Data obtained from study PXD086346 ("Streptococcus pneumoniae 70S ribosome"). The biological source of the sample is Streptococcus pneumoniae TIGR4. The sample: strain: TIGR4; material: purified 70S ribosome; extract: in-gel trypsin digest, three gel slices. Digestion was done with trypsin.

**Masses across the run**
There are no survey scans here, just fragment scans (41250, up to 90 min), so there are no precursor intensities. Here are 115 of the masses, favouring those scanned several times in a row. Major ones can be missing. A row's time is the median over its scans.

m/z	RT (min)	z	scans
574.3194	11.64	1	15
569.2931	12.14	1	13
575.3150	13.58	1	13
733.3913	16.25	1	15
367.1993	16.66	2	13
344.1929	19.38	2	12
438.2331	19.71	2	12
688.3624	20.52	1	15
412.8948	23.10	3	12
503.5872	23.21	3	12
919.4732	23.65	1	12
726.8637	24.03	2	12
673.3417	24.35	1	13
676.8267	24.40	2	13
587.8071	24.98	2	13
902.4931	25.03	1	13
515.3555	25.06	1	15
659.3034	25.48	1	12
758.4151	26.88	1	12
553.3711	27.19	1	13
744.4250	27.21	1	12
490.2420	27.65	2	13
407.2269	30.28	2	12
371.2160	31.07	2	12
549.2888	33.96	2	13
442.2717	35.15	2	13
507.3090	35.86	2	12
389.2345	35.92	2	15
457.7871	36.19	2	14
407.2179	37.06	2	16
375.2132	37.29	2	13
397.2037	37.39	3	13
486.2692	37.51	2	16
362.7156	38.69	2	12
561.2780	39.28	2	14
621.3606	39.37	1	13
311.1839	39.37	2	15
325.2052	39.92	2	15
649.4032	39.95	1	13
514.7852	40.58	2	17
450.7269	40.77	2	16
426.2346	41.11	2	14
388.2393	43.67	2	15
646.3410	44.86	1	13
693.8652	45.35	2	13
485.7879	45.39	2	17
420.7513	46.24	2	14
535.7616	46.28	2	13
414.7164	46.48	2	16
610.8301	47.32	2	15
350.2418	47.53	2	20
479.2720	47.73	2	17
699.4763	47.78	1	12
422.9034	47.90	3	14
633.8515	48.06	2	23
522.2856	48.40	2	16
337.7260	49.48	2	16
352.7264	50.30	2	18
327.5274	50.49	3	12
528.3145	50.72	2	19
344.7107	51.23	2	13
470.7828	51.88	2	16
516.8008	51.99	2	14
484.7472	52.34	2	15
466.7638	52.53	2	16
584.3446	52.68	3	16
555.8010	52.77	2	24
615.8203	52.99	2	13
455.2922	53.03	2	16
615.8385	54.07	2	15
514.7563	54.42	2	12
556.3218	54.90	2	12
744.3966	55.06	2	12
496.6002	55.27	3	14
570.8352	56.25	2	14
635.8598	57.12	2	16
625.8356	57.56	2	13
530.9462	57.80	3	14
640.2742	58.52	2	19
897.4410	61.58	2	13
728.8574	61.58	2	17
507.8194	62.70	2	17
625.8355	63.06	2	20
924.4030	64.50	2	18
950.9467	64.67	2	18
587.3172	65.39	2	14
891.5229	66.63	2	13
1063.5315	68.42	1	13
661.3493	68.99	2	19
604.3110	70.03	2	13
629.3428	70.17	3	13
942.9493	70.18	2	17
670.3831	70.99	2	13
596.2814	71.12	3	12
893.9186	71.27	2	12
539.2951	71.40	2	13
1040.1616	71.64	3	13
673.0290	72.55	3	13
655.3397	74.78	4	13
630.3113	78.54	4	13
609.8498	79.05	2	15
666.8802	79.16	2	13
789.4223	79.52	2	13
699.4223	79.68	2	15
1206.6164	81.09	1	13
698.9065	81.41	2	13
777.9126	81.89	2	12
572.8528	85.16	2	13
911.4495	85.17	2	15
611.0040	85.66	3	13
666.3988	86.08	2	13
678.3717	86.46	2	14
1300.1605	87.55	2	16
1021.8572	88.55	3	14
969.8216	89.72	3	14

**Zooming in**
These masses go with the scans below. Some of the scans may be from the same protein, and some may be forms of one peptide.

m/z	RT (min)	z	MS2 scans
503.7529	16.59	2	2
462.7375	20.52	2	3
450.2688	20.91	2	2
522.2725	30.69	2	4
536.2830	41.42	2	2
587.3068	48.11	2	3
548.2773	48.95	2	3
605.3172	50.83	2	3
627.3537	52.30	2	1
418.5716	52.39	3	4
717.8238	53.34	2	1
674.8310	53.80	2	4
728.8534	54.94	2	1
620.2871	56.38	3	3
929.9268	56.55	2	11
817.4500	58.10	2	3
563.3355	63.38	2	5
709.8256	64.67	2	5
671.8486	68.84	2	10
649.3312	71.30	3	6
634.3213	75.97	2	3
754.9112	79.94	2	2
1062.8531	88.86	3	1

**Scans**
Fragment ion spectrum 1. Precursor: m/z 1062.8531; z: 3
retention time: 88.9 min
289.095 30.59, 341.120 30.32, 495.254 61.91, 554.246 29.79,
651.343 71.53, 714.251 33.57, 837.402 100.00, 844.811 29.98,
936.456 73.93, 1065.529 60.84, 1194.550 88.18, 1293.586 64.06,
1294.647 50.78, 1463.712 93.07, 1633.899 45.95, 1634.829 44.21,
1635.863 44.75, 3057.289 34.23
Fragment annotation:
* 495.25 = y4
* 651.34 = y6
* 837.40 = y8
* 936.46 = y9
* 1065.53 = y10
* 1194.55 = y11
* 1463.71 = y14
* 289.10 = int C[Carbamidomethyl]Q
Proposed peptides:
1) GDVPTC[Carbamidomethyl]QSGTILGHEGIGIVEEVGEGVSNFK as its M+1 isotope (confidence 0.60)
2) anything else (confidence 0.40)
Protein: Alcohol dehydrogenase, zinc-containing (SP_2055, A0A0H2URX2), if the peptide is right

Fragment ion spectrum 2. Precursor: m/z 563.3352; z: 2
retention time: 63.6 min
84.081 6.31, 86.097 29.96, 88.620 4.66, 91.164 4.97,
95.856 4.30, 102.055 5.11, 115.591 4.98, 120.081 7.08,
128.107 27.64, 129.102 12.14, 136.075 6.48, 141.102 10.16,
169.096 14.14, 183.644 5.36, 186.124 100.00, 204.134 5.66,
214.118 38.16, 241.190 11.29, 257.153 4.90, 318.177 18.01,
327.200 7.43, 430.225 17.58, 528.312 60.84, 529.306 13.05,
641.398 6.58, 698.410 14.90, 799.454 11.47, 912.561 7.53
Fragment annotation:
* 204.13 = y2
* 318.18 = y4
* 528.31 = y6
* 641.40 = y7
* 698.41 = y8
* 799.45 = y9
* 912.56 = y10
* 214.12 = b2
* 327.20 = b3
* 129.10 = y1-H2O
* 186.12 = a2
* 84.08 = imm. K-NH3
* 86.10 = imm. L/I
Proposed peptides:
1) NVLTGLPIGGGK (confidence 0.99)
Protein: Glutamate dehydrogenase (gdhA, A0A0H2UQJ7)

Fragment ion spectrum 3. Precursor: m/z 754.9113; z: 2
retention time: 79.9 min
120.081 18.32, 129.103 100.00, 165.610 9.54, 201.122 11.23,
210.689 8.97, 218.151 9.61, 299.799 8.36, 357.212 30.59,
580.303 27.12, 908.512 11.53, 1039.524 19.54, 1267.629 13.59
Fragment annotation:
* 218.15 = y2
* 580.30 = y5
* 1039.52 = y9
* 1267.63 = y11
* 357.21 = b3
* 129.10 = y1-H2O
* 201.12 = y2-NH3
* 120.08 = imm. F
Proposed peptides:
1) LKDIMTNIFNTAK (confidence 0.90)
Protein: Glutamate dehydrogenase (gdhA, A0A0H2UQJ7)

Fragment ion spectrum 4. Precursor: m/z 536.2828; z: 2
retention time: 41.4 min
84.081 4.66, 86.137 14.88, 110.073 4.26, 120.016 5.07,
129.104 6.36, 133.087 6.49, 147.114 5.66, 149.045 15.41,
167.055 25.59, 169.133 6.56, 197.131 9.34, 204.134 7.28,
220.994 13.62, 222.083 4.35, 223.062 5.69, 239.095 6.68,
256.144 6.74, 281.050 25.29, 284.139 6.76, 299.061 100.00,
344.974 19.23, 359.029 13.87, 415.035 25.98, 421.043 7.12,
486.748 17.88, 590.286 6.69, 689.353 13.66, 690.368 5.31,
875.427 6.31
Fragment annotation:
* 147.11 = y1
* 204.13 = y2
* 590.29 = y5
* 689.35 = y6
* 875.43 = y7
* 486.75 = y8^2
* 197.13 = b2
* 129.10 = y1-H2O
* 169.13 = a2
* 84.08 = imm. K-NH3
Proposed peptides:
1) VPWVDRDGK (confidence 0.99)
Protein: Glutamate dehydrogenase (gdhA, A0A0H2UQJ7)

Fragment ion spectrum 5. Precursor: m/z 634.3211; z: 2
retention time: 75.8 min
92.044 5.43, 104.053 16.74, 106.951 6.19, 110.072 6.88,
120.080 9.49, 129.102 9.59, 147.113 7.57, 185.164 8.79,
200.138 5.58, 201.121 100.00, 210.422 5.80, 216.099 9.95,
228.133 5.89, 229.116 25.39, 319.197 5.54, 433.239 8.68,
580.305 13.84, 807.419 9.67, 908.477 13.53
Fragment annotation:
* 147.11 = y1
* 319.20 = y3
* 433.24 = y4
* 580.31 = y5
* 807.42 = y7
* 908.48 = y8
* 229.12 = b2
* 129.10 = y1-H2O
* 200.14 = y2-H2O
* 201.12 = a2
* 216.10 = int TN
* 228.13 = int NI
* 104.05 = imm. M
* 120.08 = imm. F
Proposed peptides:
1) DIMTNIFNTAK (confidence 0.99)
Protein: Glutamate dehydrogenase (gdhA, A0A0H2UQJ7)

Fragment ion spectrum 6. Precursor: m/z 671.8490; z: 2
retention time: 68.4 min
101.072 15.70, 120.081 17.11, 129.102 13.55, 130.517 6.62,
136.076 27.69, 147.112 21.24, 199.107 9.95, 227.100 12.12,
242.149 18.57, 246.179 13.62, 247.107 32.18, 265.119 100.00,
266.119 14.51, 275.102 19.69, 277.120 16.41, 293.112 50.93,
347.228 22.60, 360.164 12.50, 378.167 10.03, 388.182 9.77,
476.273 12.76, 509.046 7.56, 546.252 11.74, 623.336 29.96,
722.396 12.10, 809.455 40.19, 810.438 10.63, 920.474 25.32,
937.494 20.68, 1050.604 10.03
Fragment annotation:
* 147.11 = y1
* 246.18 = y2
* 347.23 = y3
* 476.27 = y4
* 623.34 = y5
* 722.40 = y6
* 937.49 = y8
* 293.11 = b2
* 129.10 = y1-H2O
* 920.47 = y8-NH3
* 275.10 = b2-H2O
* 388.18 = b3-H2O
* 265.12 = a2
* 242.15 = int IQ
* 378.17 = int FET
* 101.07 = imm. Q
* 120.08 = imm. F
* 136.08 = imm. Y
Proposed peptides:
1) EYIQSVFETVK (confidence 0.99)
Protein: Glutamate dehydrogenase (gdhA, A0A0H2UQJ7)

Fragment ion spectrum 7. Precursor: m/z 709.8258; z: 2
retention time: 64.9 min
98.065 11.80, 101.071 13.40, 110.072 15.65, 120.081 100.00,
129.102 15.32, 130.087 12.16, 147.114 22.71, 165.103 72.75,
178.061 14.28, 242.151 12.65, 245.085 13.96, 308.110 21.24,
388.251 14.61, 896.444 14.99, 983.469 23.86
Fragment annotation:
* 147.11 = y1
* 388.25 = y3
* 896.44 = y7
* 983.47 = y8
* 308.11 = b2
* 129.10 = y1-H2O
* 130.09 = y1-NH3
* 101.07 = imm. Q
* 120.08 = imm. F
Proposed peptides:
1) FC[Carbamidomethyl]QSFMTELQK (confidence 0.99)
Protein: Glutamate dehydrogenase (gdhA, A0A0H2UQJ7)

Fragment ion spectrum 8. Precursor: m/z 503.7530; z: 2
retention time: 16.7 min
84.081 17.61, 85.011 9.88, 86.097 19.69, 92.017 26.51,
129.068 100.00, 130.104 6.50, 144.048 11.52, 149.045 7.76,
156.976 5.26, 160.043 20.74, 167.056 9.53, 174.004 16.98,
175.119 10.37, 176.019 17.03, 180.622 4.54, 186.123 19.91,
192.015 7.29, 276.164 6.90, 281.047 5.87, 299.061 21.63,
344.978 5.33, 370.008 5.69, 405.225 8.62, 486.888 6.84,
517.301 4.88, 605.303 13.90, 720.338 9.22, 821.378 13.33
Fragment annotation:
* 175.12 = y1
* 405.23 = y3
* 605.30 = y5
* 720.34 = y6
* 821.38 = y7
* 186.12 = b2
* 84.08 = imm. K-NH3
Proposed peptides:
1) GKTDAEVMR (confidence 0.99)
Protein: Glutamate dehydrogenase (gdhA, A0A0H2UQJ7)

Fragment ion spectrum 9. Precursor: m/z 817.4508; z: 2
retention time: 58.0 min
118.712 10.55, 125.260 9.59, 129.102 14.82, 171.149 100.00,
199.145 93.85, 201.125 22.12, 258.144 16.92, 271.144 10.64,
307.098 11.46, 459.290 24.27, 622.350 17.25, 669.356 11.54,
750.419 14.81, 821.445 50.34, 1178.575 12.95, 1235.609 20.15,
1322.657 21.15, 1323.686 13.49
Fragment annotation:
* 459.29 = y4
* 622.35 = y5
* 750.42 = y6
* 821.45 = y7
* 1235.61 = y12
* 1322.66 = y13
* 199.15 = b2
* 129.10 = y1-H2O
* 258.14 = y2-NH3
* 171.15 = a2
Proposed peptides:
1) VVISGSGNVAQYALQK (confidence 0.90)
Protein: Glutamate dehydrogenase (gdhA, A0A0H2UQJ7)

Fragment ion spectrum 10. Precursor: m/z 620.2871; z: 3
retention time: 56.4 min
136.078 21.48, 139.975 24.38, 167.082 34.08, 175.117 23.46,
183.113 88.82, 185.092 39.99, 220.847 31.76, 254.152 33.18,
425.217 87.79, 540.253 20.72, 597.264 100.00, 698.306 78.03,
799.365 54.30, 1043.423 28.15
Fragment annotation:
* 175.12 = y1
* 425.22 = y3
* 597.26 = y5
* 698.31 = y6
* 799.37 = y7
* 1043.42 = y9
* 183.11 = b2-H2O
* 254.15 = b3-H2O
* 167.08 = int PS-H2O
* 185.09 = int PS
* 136.08 = imm. Y
Proposed peptides:
1) VTAPSVNFDETTGDYSR (confidence 0.90)
Protein: Large ribosomal subunit protein bL32 (rpmF, Q97NB7)

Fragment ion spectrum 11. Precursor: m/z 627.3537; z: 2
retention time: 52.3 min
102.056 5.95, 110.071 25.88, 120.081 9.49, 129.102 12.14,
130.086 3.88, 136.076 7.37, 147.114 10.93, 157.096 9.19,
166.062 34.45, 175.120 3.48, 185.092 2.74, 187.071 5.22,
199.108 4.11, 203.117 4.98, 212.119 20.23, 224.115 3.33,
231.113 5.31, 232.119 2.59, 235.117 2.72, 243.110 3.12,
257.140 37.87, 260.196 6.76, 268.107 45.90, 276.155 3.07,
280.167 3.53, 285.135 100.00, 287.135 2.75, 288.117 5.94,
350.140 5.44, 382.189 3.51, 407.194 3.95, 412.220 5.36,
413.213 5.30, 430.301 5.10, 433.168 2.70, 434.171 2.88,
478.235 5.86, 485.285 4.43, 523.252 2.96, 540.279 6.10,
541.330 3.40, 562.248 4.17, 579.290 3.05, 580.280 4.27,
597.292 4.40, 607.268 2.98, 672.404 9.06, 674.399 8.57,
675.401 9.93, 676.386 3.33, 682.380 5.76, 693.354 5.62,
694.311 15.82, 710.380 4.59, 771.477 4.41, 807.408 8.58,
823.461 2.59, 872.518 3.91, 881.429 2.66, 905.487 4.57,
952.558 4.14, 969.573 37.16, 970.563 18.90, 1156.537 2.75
Fragment annotation:
* 147.11 = y1
* 260.20 = y2
* 430.30 = y4
* 672.40 = y6
* 771.48 = y7
* 872.52 = y8
* 969.57 = y9
* 485.29 = y9^2
* 285.14 = b2
* 382.19 = b3
* 881.43 = b8
* 129.10 = y1-H2O
* 130.09 = y1-NH3
* 541.33 = y5-NH3
* 952.56 = y9-NH3
* 257.14 = a2
* 199.11 = int PT
* 235.12 = int HP
* 243.11 = int NQ
* 412.22 = int PTVN
* 413.21 = int NQGI
* 540.28 = int PTVNQ
* 110.07 = imm. H
* 120.08 = imm. F
Proposed peptides:
1) FHPTVNQGILK (confidence 0.99)
Protein: Glutamate dehydrogenase (gdhA, A0A0H2UQJ7)

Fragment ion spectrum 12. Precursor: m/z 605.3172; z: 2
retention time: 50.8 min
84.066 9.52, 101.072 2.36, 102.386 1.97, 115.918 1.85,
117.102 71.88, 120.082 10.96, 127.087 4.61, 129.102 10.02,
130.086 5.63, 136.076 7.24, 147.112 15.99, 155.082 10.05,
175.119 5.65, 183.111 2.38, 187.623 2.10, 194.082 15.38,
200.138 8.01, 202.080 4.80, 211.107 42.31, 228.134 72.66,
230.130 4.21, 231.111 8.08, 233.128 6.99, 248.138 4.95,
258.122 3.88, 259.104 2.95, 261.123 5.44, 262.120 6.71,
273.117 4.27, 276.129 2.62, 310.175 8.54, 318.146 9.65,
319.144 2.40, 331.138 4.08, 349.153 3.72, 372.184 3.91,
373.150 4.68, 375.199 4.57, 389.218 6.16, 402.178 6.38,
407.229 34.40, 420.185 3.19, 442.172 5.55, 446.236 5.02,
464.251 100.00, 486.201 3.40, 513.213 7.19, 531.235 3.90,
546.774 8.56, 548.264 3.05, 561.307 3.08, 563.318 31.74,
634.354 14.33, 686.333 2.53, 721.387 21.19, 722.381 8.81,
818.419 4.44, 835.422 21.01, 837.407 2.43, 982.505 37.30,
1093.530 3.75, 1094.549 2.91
Fragment annotation:
* 147.11 = y1
* 310.18 = y2
* 407.23 = y3
* 464.25 = y4
* 563.32 = y5
* 634.35 = y6
* 721.39 = y7
* 835.42 = y8
* 982.51 = y9
* 228.13 = b2
* 375.20 = b3
* 129.10 = y1-H2O
* 130.09 = y1-NH3
* 389.22 = y3-H2O
* 446.24 = y4-H2O
* 1093.53 = y10-NH3
* 546.77 = y10-H2O^2
* 211.11 = b2-NH3
* 200.14 = a2
* 127.09 = int GP-CO
* 155.08 = int GP
* 202.08 = int NS
* 233.13 = int PY-CO
* 261.12 = int PY
* 262.12 = int FN
* 273.12 = int NSA
* 318.15 = int GPY
* 420.19 = int FNSA
* 101.07 = imm. Q
* 120.08 = imm. F
* 136.08 = imm. Y
Proposed peptides:
1) VQFNSAVGPYK (confidence 0.99)
Protein: Glutamate dehydrogenase (gdhA, A0A0H2UQJ7)

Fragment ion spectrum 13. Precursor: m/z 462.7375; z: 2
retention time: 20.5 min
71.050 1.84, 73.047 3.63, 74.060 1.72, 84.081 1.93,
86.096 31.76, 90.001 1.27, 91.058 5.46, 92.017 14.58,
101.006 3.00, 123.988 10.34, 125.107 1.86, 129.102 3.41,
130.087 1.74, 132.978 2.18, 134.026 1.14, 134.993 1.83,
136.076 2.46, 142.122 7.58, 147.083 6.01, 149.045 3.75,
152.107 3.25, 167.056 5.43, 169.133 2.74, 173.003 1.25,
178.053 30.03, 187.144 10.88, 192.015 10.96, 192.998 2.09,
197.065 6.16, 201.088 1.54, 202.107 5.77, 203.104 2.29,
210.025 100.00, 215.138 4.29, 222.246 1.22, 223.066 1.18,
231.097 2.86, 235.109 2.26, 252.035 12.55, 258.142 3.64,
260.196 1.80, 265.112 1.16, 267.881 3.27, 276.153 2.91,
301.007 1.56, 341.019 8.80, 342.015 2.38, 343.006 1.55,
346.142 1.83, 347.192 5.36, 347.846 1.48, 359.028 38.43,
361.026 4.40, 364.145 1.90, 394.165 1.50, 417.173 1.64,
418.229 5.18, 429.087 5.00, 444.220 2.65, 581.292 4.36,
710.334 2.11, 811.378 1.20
Fragment annotation:
* 276.15 = y2
* 347.19 = y3
* 418.23 = y4
* 581.29 = y5
* 710.33 = y6
* 811.38 = y7
* 215.14 = b2
* 129.10 = y1-H2O
* 130.09 = y1-NH3
* 258.14 = y2-H2O
* 187.14 = a2
* 74.06 = imm. T
* 84.08 = imm. K-NH3
* 86.10 = imm. L/I
* 136.08 = imm. Y
Proposed peptides:
1) LTEYAAEK (confidence 0.99)
Protein: Glutamate dehydrogenase (gdhA, A0A0H2UQJ7)

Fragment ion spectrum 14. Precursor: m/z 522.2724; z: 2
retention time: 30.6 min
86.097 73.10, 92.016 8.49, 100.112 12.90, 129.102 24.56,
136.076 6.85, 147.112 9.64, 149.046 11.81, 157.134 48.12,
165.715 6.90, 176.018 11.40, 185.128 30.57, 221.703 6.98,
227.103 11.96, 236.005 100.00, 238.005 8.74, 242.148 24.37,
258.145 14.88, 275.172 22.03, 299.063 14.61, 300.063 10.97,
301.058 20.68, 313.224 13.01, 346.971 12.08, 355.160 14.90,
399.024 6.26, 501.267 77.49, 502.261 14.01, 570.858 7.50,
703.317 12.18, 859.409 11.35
Fragment annotation:
* 147.11 = y1
* 275.17 = y2
* 501.27 = y4
* 703.32 = y6
* 859.41 = y8
* 185.13 = b2
* 242.15 = b3
* 129.10 = y1-H2O
* 258.15 = y2-NH3
* 157.13 = a2
* 227.10 = int PE
* 355.16 = int PEQ
* 86.10 = imm. L/I
Proposed peptides:
1) LAGVSDPEQK (confidence 0.99)
Protein: GMP synthase [glutamine-hydrolyzing] (guaA, P64297)

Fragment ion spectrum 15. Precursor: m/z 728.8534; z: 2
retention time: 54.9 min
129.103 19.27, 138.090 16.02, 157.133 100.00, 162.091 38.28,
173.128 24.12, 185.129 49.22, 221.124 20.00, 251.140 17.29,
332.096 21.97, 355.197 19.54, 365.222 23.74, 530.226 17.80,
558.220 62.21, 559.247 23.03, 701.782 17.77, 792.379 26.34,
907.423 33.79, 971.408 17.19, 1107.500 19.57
Fragment annotation:
* 365.22 = y3
* 971.41 = y9
* 185.13 = b2
* 129.10 = y1-H2O
* 355.20 = b4-H2O
* 157.13 = a2
Proposed peptides:
1) AITSIDGM[Oxidation]TADFAK (confidence 0.60)
2) anything else (confidence 0.40)
Protein: GMP synthase [glutamine-hydrolyzing] (guaA, P64297), if the peptide is right

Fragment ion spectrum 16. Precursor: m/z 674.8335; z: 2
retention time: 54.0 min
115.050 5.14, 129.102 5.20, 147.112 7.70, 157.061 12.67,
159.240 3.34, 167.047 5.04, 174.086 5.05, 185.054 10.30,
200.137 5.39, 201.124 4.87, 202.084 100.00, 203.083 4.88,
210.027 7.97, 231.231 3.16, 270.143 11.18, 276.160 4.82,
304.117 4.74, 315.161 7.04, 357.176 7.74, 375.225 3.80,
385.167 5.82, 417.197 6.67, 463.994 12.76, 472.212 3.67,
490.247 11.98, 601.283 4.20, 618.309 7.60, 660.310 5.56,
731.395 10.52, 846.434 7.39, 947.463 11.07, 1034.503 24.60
Fragment annotation:
* 147.11 = y1
* 276.16 = y2
* 375.23 = y3
* 490.25 = y4
* 618.31 = y5
* 731.40 = y6
* 846.43 = y7
* 947.46 = y8
* 1034.50 = y9
* 202.08 = b2
* 315.16 = b3
* 129.10 = y1-H2O
* 601.28 = y5-NH3
* 185.05 = b2-NH3
* 385.17 = b4-NH3
* 174.09 = a2
* 201.12 = int IS
* 304.12 = int STD
* 357.18 = int DLQ
* 417.20 = int ISTD
Proposed peptides:
1) SNISTDLQDVEK (confidence 0.99)
Protein: GMP synthase [glutamine-hydrolyzing] (guaA, P64297)

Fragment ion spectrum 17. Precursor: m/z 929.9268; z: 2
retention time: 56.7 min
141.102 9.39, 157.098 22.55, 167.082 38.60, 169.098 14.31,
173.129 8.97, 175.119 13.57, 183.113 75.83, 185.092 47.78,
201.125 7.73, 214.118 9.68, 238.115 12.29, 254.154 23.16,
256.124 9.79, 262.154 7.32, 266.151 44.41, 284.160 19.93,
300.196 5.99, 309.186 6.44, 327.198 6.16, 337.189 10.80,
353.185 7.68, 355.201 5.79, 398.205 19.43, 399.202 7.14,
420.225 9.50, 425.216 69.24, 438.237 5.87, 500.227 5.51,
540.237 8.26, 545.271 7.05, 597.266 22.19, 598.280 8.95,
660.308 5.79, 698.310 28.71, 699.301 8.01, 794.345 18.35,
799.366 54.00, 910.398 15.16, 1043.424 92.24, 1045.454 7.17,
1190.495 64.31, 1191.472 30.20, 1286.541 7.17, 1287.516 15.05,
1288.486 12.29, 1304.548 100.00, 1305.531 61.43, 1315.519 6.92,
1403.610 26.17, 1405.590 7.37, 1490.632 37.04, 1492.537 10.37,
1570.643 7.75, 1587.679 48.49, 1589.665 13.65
The same neutral mass as scan 10, in a different charge state and at about the same time. Shared peaks include that scan's y1, y3, y5, y6, y7 and y9.
Fragment annotation:
* 175.12 = y1
* 262.15 = y2
* 425.22 = y3
* 540.24 = y4
* 597.27 = y5
* 698.31 = y6
* 799.37 = y7
* 1043.42 = y9
* 1190.50 = y10
* 1304.55 = y11
* 1403.61 = y12
* 1490.63 = y13
* 1587.68 = y14
* 794.35 = y14^2
* 201.13 = b2
* 910.40 = y8-H2O
* 1286.54 = y11-H2O
* 1287.52 = y11-NH3
* 1570.64 = y14-NH3
* 183.11 = b2-H2O
* 254.15 = b3-H2O
* 438.24 = b5-H2O
* 173.13 = a2
* 141.10 = int AP-CO
* 157.10 = int PS-CO
* 167.08 = int PS-H2O
* 169.10 = int AP
* 185.09 = int PS
* 214.12 = int VN
* 266.15 = int PSV-H2O
* 284.16 = int PSV
* 398.21 = int PSVN
* 545.27 = int PSVNF
Proposed peptides:
1) VTAPSVNFDETTGDYSR (confidence 0.99)
Protein: Large ribosomal subunit protein bL32 (rpmF, Q97NB7)

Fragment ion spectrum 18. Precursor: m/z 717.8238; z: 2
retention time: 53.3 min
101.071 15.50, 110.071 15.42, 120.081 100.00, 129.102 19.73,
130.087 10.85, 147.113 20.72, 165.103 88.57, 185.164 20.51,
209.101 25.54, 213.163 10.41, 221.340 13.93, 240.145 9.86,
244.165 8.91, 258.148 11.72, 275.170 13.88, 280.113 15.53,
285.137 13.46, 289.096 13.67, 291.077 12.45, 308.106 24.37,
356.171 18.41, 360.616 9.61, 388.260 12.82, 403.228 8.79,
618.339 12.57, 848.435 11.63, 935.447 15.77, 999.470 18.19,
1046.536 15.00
Against scan 7, the neutral mass is about 16.00 Da heavier. Shared peaks include that scan's b2, y1 and y3. Moved by the same mass: that scan's y8 to 999.47.
Fragment annotation:
* 147.11 = y1
* 275.17 = y2
* 388.26 = y3
* 618.34 = y5
* 999.47 = y8
* 308.11 = b2
* 129.10 = y1-H2O
* 130.09 = y1-NH3
* 258.15 = y2-NH3
* 280.11 = a2
* 289.10 = int C[Carbamidomethyl]Q
* 101.07 = imm. Q
* 120.08 = imm. F
Proposed peptides:
1) FC[Carbamidomethyl]QSFM[Oxidation]TELQK (confidence 0.99)
Protein: Glutamate dehydrogenase (gdhA, A0A0H2UQJ7)

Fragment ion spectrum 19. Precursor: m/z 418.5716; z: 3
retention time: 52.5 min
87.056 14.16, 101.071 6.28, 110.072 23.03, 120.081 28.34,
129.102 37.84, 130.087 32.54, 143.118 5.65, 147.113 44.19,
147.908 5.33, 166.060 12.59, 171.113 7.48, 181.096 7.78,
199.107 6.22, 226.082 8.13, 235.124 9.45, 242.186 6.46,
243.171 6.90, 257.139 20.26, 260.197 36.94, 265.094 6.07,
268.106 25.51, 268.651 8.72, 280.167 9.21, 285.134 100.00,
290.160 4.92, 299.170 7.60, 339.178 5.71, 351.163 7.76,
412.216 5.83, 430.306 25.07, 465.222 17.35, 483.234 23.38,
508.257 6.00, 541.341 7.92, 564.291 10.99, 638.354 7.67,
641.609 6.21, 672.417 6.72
Same neutral mass as scan 11, at another charge and at about the same time. The peaks in common include that scan's b2, y1, y2 and y4.
Fragment annotation:
* 147.11 = y1
* 260.20 = y2
* 430.31 = y4
* 285.13 = b2
* 483.23 = b4
* 129.10 = y1-H2O
* 130.09 = y1-NH3
* 242.19 = y2-H2O
* 243.17 = y2-NH3
* 541.34 = y5-NH3
* 465.22 = b4-H2O
* 564.29 = b5-H2O
* 257.14 = a2
* 143.12 = int GI-CO
* 171.11 = int GI
* 181.10 = int PT-H2O
* 199.11 = int PT
* 299.17 = int QGI
* 87.06 = imm. N
* 101.07 = imm. Q
* 110.07 = imm. H
* 120.08 = imm. F
Proposed peptides:
1) FHPTVNQGILK (confidence 0.99)
Protein: Glutamate dehydrogenase (gdhA, A0A0H2UQJ7)

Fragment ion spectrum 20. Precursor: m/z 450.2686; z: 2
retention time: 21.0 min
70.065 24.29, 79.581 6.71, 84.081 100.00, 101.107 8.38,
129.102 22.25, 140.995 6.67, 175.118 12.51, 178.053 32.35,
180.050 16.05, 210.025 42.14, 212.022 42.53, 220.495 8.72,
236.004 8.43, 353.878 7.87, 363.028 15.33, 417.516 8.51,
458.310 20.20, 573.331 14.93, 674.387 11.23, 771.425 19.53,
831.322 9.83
Fragment annotation:
* 175.12 = y1
* 458.31 = y4
* 573.33 = y5
* 674.39 = y6
* 771.43 = y7
* 101.11 = a1
* 70.07 = imm. P
* 84.08 = imm. K-NH3
Proposed peptides:
1) KPTDAIVR (confidence 0.99)
Protein: Alcohol dehydrogenase, zinc-containing (SP_2055, A0A0H2URX2)

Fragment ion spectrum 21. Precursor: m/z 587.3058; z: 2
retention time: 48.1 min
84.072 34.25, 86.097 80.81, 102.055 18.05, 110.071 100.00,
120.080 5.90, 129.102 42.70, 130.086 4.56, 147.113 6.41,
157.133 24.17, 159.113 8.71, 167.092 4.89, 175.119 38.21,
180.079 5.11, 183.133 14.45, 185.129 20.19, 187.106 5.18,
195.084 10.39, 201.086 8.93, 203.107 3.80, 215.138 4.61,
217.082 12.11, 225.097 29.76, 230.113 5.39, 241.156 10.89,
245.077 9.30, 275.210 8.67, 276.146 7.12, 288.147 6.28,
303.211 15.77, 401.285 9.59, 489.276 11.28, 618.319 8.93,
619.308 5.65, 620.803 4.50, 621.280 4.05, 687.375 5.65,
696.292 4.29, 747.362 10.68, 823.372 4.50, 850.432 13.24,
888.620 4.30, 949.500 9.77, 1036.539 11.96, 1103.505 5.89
Fragment annotation:
* 175.12 = y1
* 401.29 = y3
* 687.38 = y6
* 850.43 = y7
* 949.50 = y8
* 1036.54 = y9
* 225.10 = b2
* 159.11 = int SV-CO
* 187.11 = int SV
* 86.10 = imm. L/I
* 110.07 = imm. H
Proposed peptides:
1) HSVYGNDILR (confidence 0.99)
Protein: GMP synthase [glutamine-hydrolyzing] (guaA, P64297)

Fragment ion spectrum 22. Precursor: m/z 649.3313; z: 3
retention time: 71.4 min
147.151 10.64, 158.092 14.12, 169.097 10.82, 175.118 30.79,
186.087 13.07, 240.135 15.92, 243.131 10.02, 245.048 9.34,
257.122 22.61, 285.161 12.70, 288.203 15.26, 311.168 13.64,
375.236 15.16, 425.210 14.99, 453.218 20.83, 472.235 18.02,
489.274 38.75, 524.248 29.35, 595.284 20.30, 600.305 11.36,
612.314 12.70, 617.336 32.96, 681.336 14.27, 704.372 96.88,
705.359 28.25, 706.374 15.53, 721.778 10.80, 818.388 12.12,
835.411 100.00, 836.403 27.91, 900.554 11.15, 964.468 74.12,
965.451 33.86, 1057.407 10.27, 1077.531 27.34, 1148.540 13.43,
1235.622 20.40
Fragment annotation:
* 175.12 = y1
* 288.20 = y2
* 375.24 = y3
* 489.27 = y4
* 617.34 = y5
* 704.37 = y6
* 835.41 = y7
* 964.47 = y8
* 1077.53 = y9
* 1235.62 = y11
* 257.12 = b3
* 612.31 = b8
* 158.09 = y1-NH3
* 600.31 = y5-NH3
* 818.39 = y7-NH3
* 524.25 = b7-NH3
* 595.28 = b8-NH3
* 186.09 = int AN
Proposed peptides:
1) AANAGGVAVSALEMSQNSLR (confidence 0.99)
Protein: Glutamate dehydrogenase (gdhA, A0A0H2UQJ7)

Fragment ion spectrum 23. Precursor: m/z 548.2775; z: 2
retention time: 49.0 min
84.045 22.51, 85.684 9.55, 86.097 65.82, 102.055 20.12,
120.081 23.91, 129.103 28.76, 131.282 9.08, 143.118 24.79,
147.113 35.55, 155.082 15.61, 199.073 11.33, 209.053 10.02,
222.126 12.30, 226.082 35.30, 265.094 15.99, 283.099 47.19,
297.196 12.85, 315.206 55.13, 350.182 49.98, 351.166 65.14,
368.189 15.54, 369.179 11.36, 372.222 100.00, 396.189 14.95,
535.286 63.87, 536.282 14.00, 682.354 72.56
Fragment annotation:
* 147.11 = y1
* 315.21 = y3
* 372.22 = y4
* 535.29 = y5
* 682.35 = y6
* 129.10 = y1-H2O
* 226.08 = b2-H2O
* 283.10 = b3-H2O
* 396.19 = b4-H2O
* 102.06 = a1
* 155.08 = int GP
* 84.05 = imm. E-H2O
* 86.10 = imm. L/I
* 120.08 = imm. F
Proposed peptides:
1) ENGIFYGPAK (confidence 0.99)
Protein: Glutamate dehydrogenase (gdhA, A0A0H2UQJ7)

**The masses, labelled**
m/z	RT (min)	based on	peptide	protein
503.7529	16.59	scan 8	GKTDAEVMR	gdhA
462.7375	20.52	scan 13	LTEYAAEK	gdhA
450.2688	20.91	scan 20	KPTDAIVR	Alcohol dehydrogenase, zinc-containing (A0A0H2URX2)
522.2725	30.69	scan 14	LAGVSDPEQK	guaA
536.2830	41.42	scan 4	VPWVDRDGK	gdhA
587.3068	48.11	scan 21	HSVYGNDILR	guaA
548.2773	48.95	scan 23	ENGIFYGPAK	gdhA
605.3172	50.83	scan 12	VQFNSAVGPYK	gdhA
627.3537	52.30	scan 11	FHPTVNQGILK	gdhA
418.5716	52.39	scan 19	FHPTVNQGILK	gdhA
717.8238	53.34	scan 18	FC[Carbamidomethyl]QSFM[Oxidation]TELQK	gdhA
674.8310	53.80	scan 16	SNISTDLQDVEK	guaA
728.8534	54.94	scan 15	AITSIDGM[Oxidation]TADFAK (uncertain)	guaA, if the peptide is right
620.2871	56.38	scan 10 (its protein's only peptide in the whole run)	VTAPSVNFDETTGDYSR	rpmF (rests on one peptide)
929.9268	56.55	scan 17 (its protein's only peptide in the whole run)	VTAPSVNFDETTGDYSR	rpmF (rests on one peptide)
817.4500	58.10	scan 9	VVISGSGNVAQYALQK	gdhA
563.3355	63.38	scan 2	NVLTGLPIGGGK	gdhA
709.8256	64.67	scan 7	FC[Carbamidomethyl]QSFMTELQK	gdhA
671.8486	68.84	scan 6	EYIQSVFETVK	gdhA
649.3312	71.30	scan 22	AANAGGVAVSALEMSQNSLR	gdhA
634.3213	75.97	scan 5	DIMTNIFNTAK	gdhA
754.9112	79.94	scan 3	LKDIMTNIFNTAK	gdhA
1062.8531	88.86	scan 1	GDVPTC[Carbamidomethyl]QSGTILGHEGIGIVEEVGEGVSNFK as its M+1 isotope (uncertain)	Alcohol dehydrogenase, zinc-containing (A0A0H2URX2), if the peptide is right

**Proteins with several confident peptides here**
- Scans 2, 3, 4, 5, 6, 7, 8, 9, 11, 12, 13, 18, 19, 22 and 23: 13 peptides of Glutamate dehydrogenase (gdhA, A0A0H2UQJ7). These scans cover residues 6-16, 66-74, 83-93, 98-108, 118-129, 138-157, 236-251, 291-298, 361-390 and 402-414 of its 448 residues.
- Scans 14, 16 and 21: 3 peptides of GMP synthase [glutamine-hydrolyzing] (guaA, P64297). These scans cover residues 2-13, 184-193 and 296-305 of its 520 residues. Scan 15 may belong here too.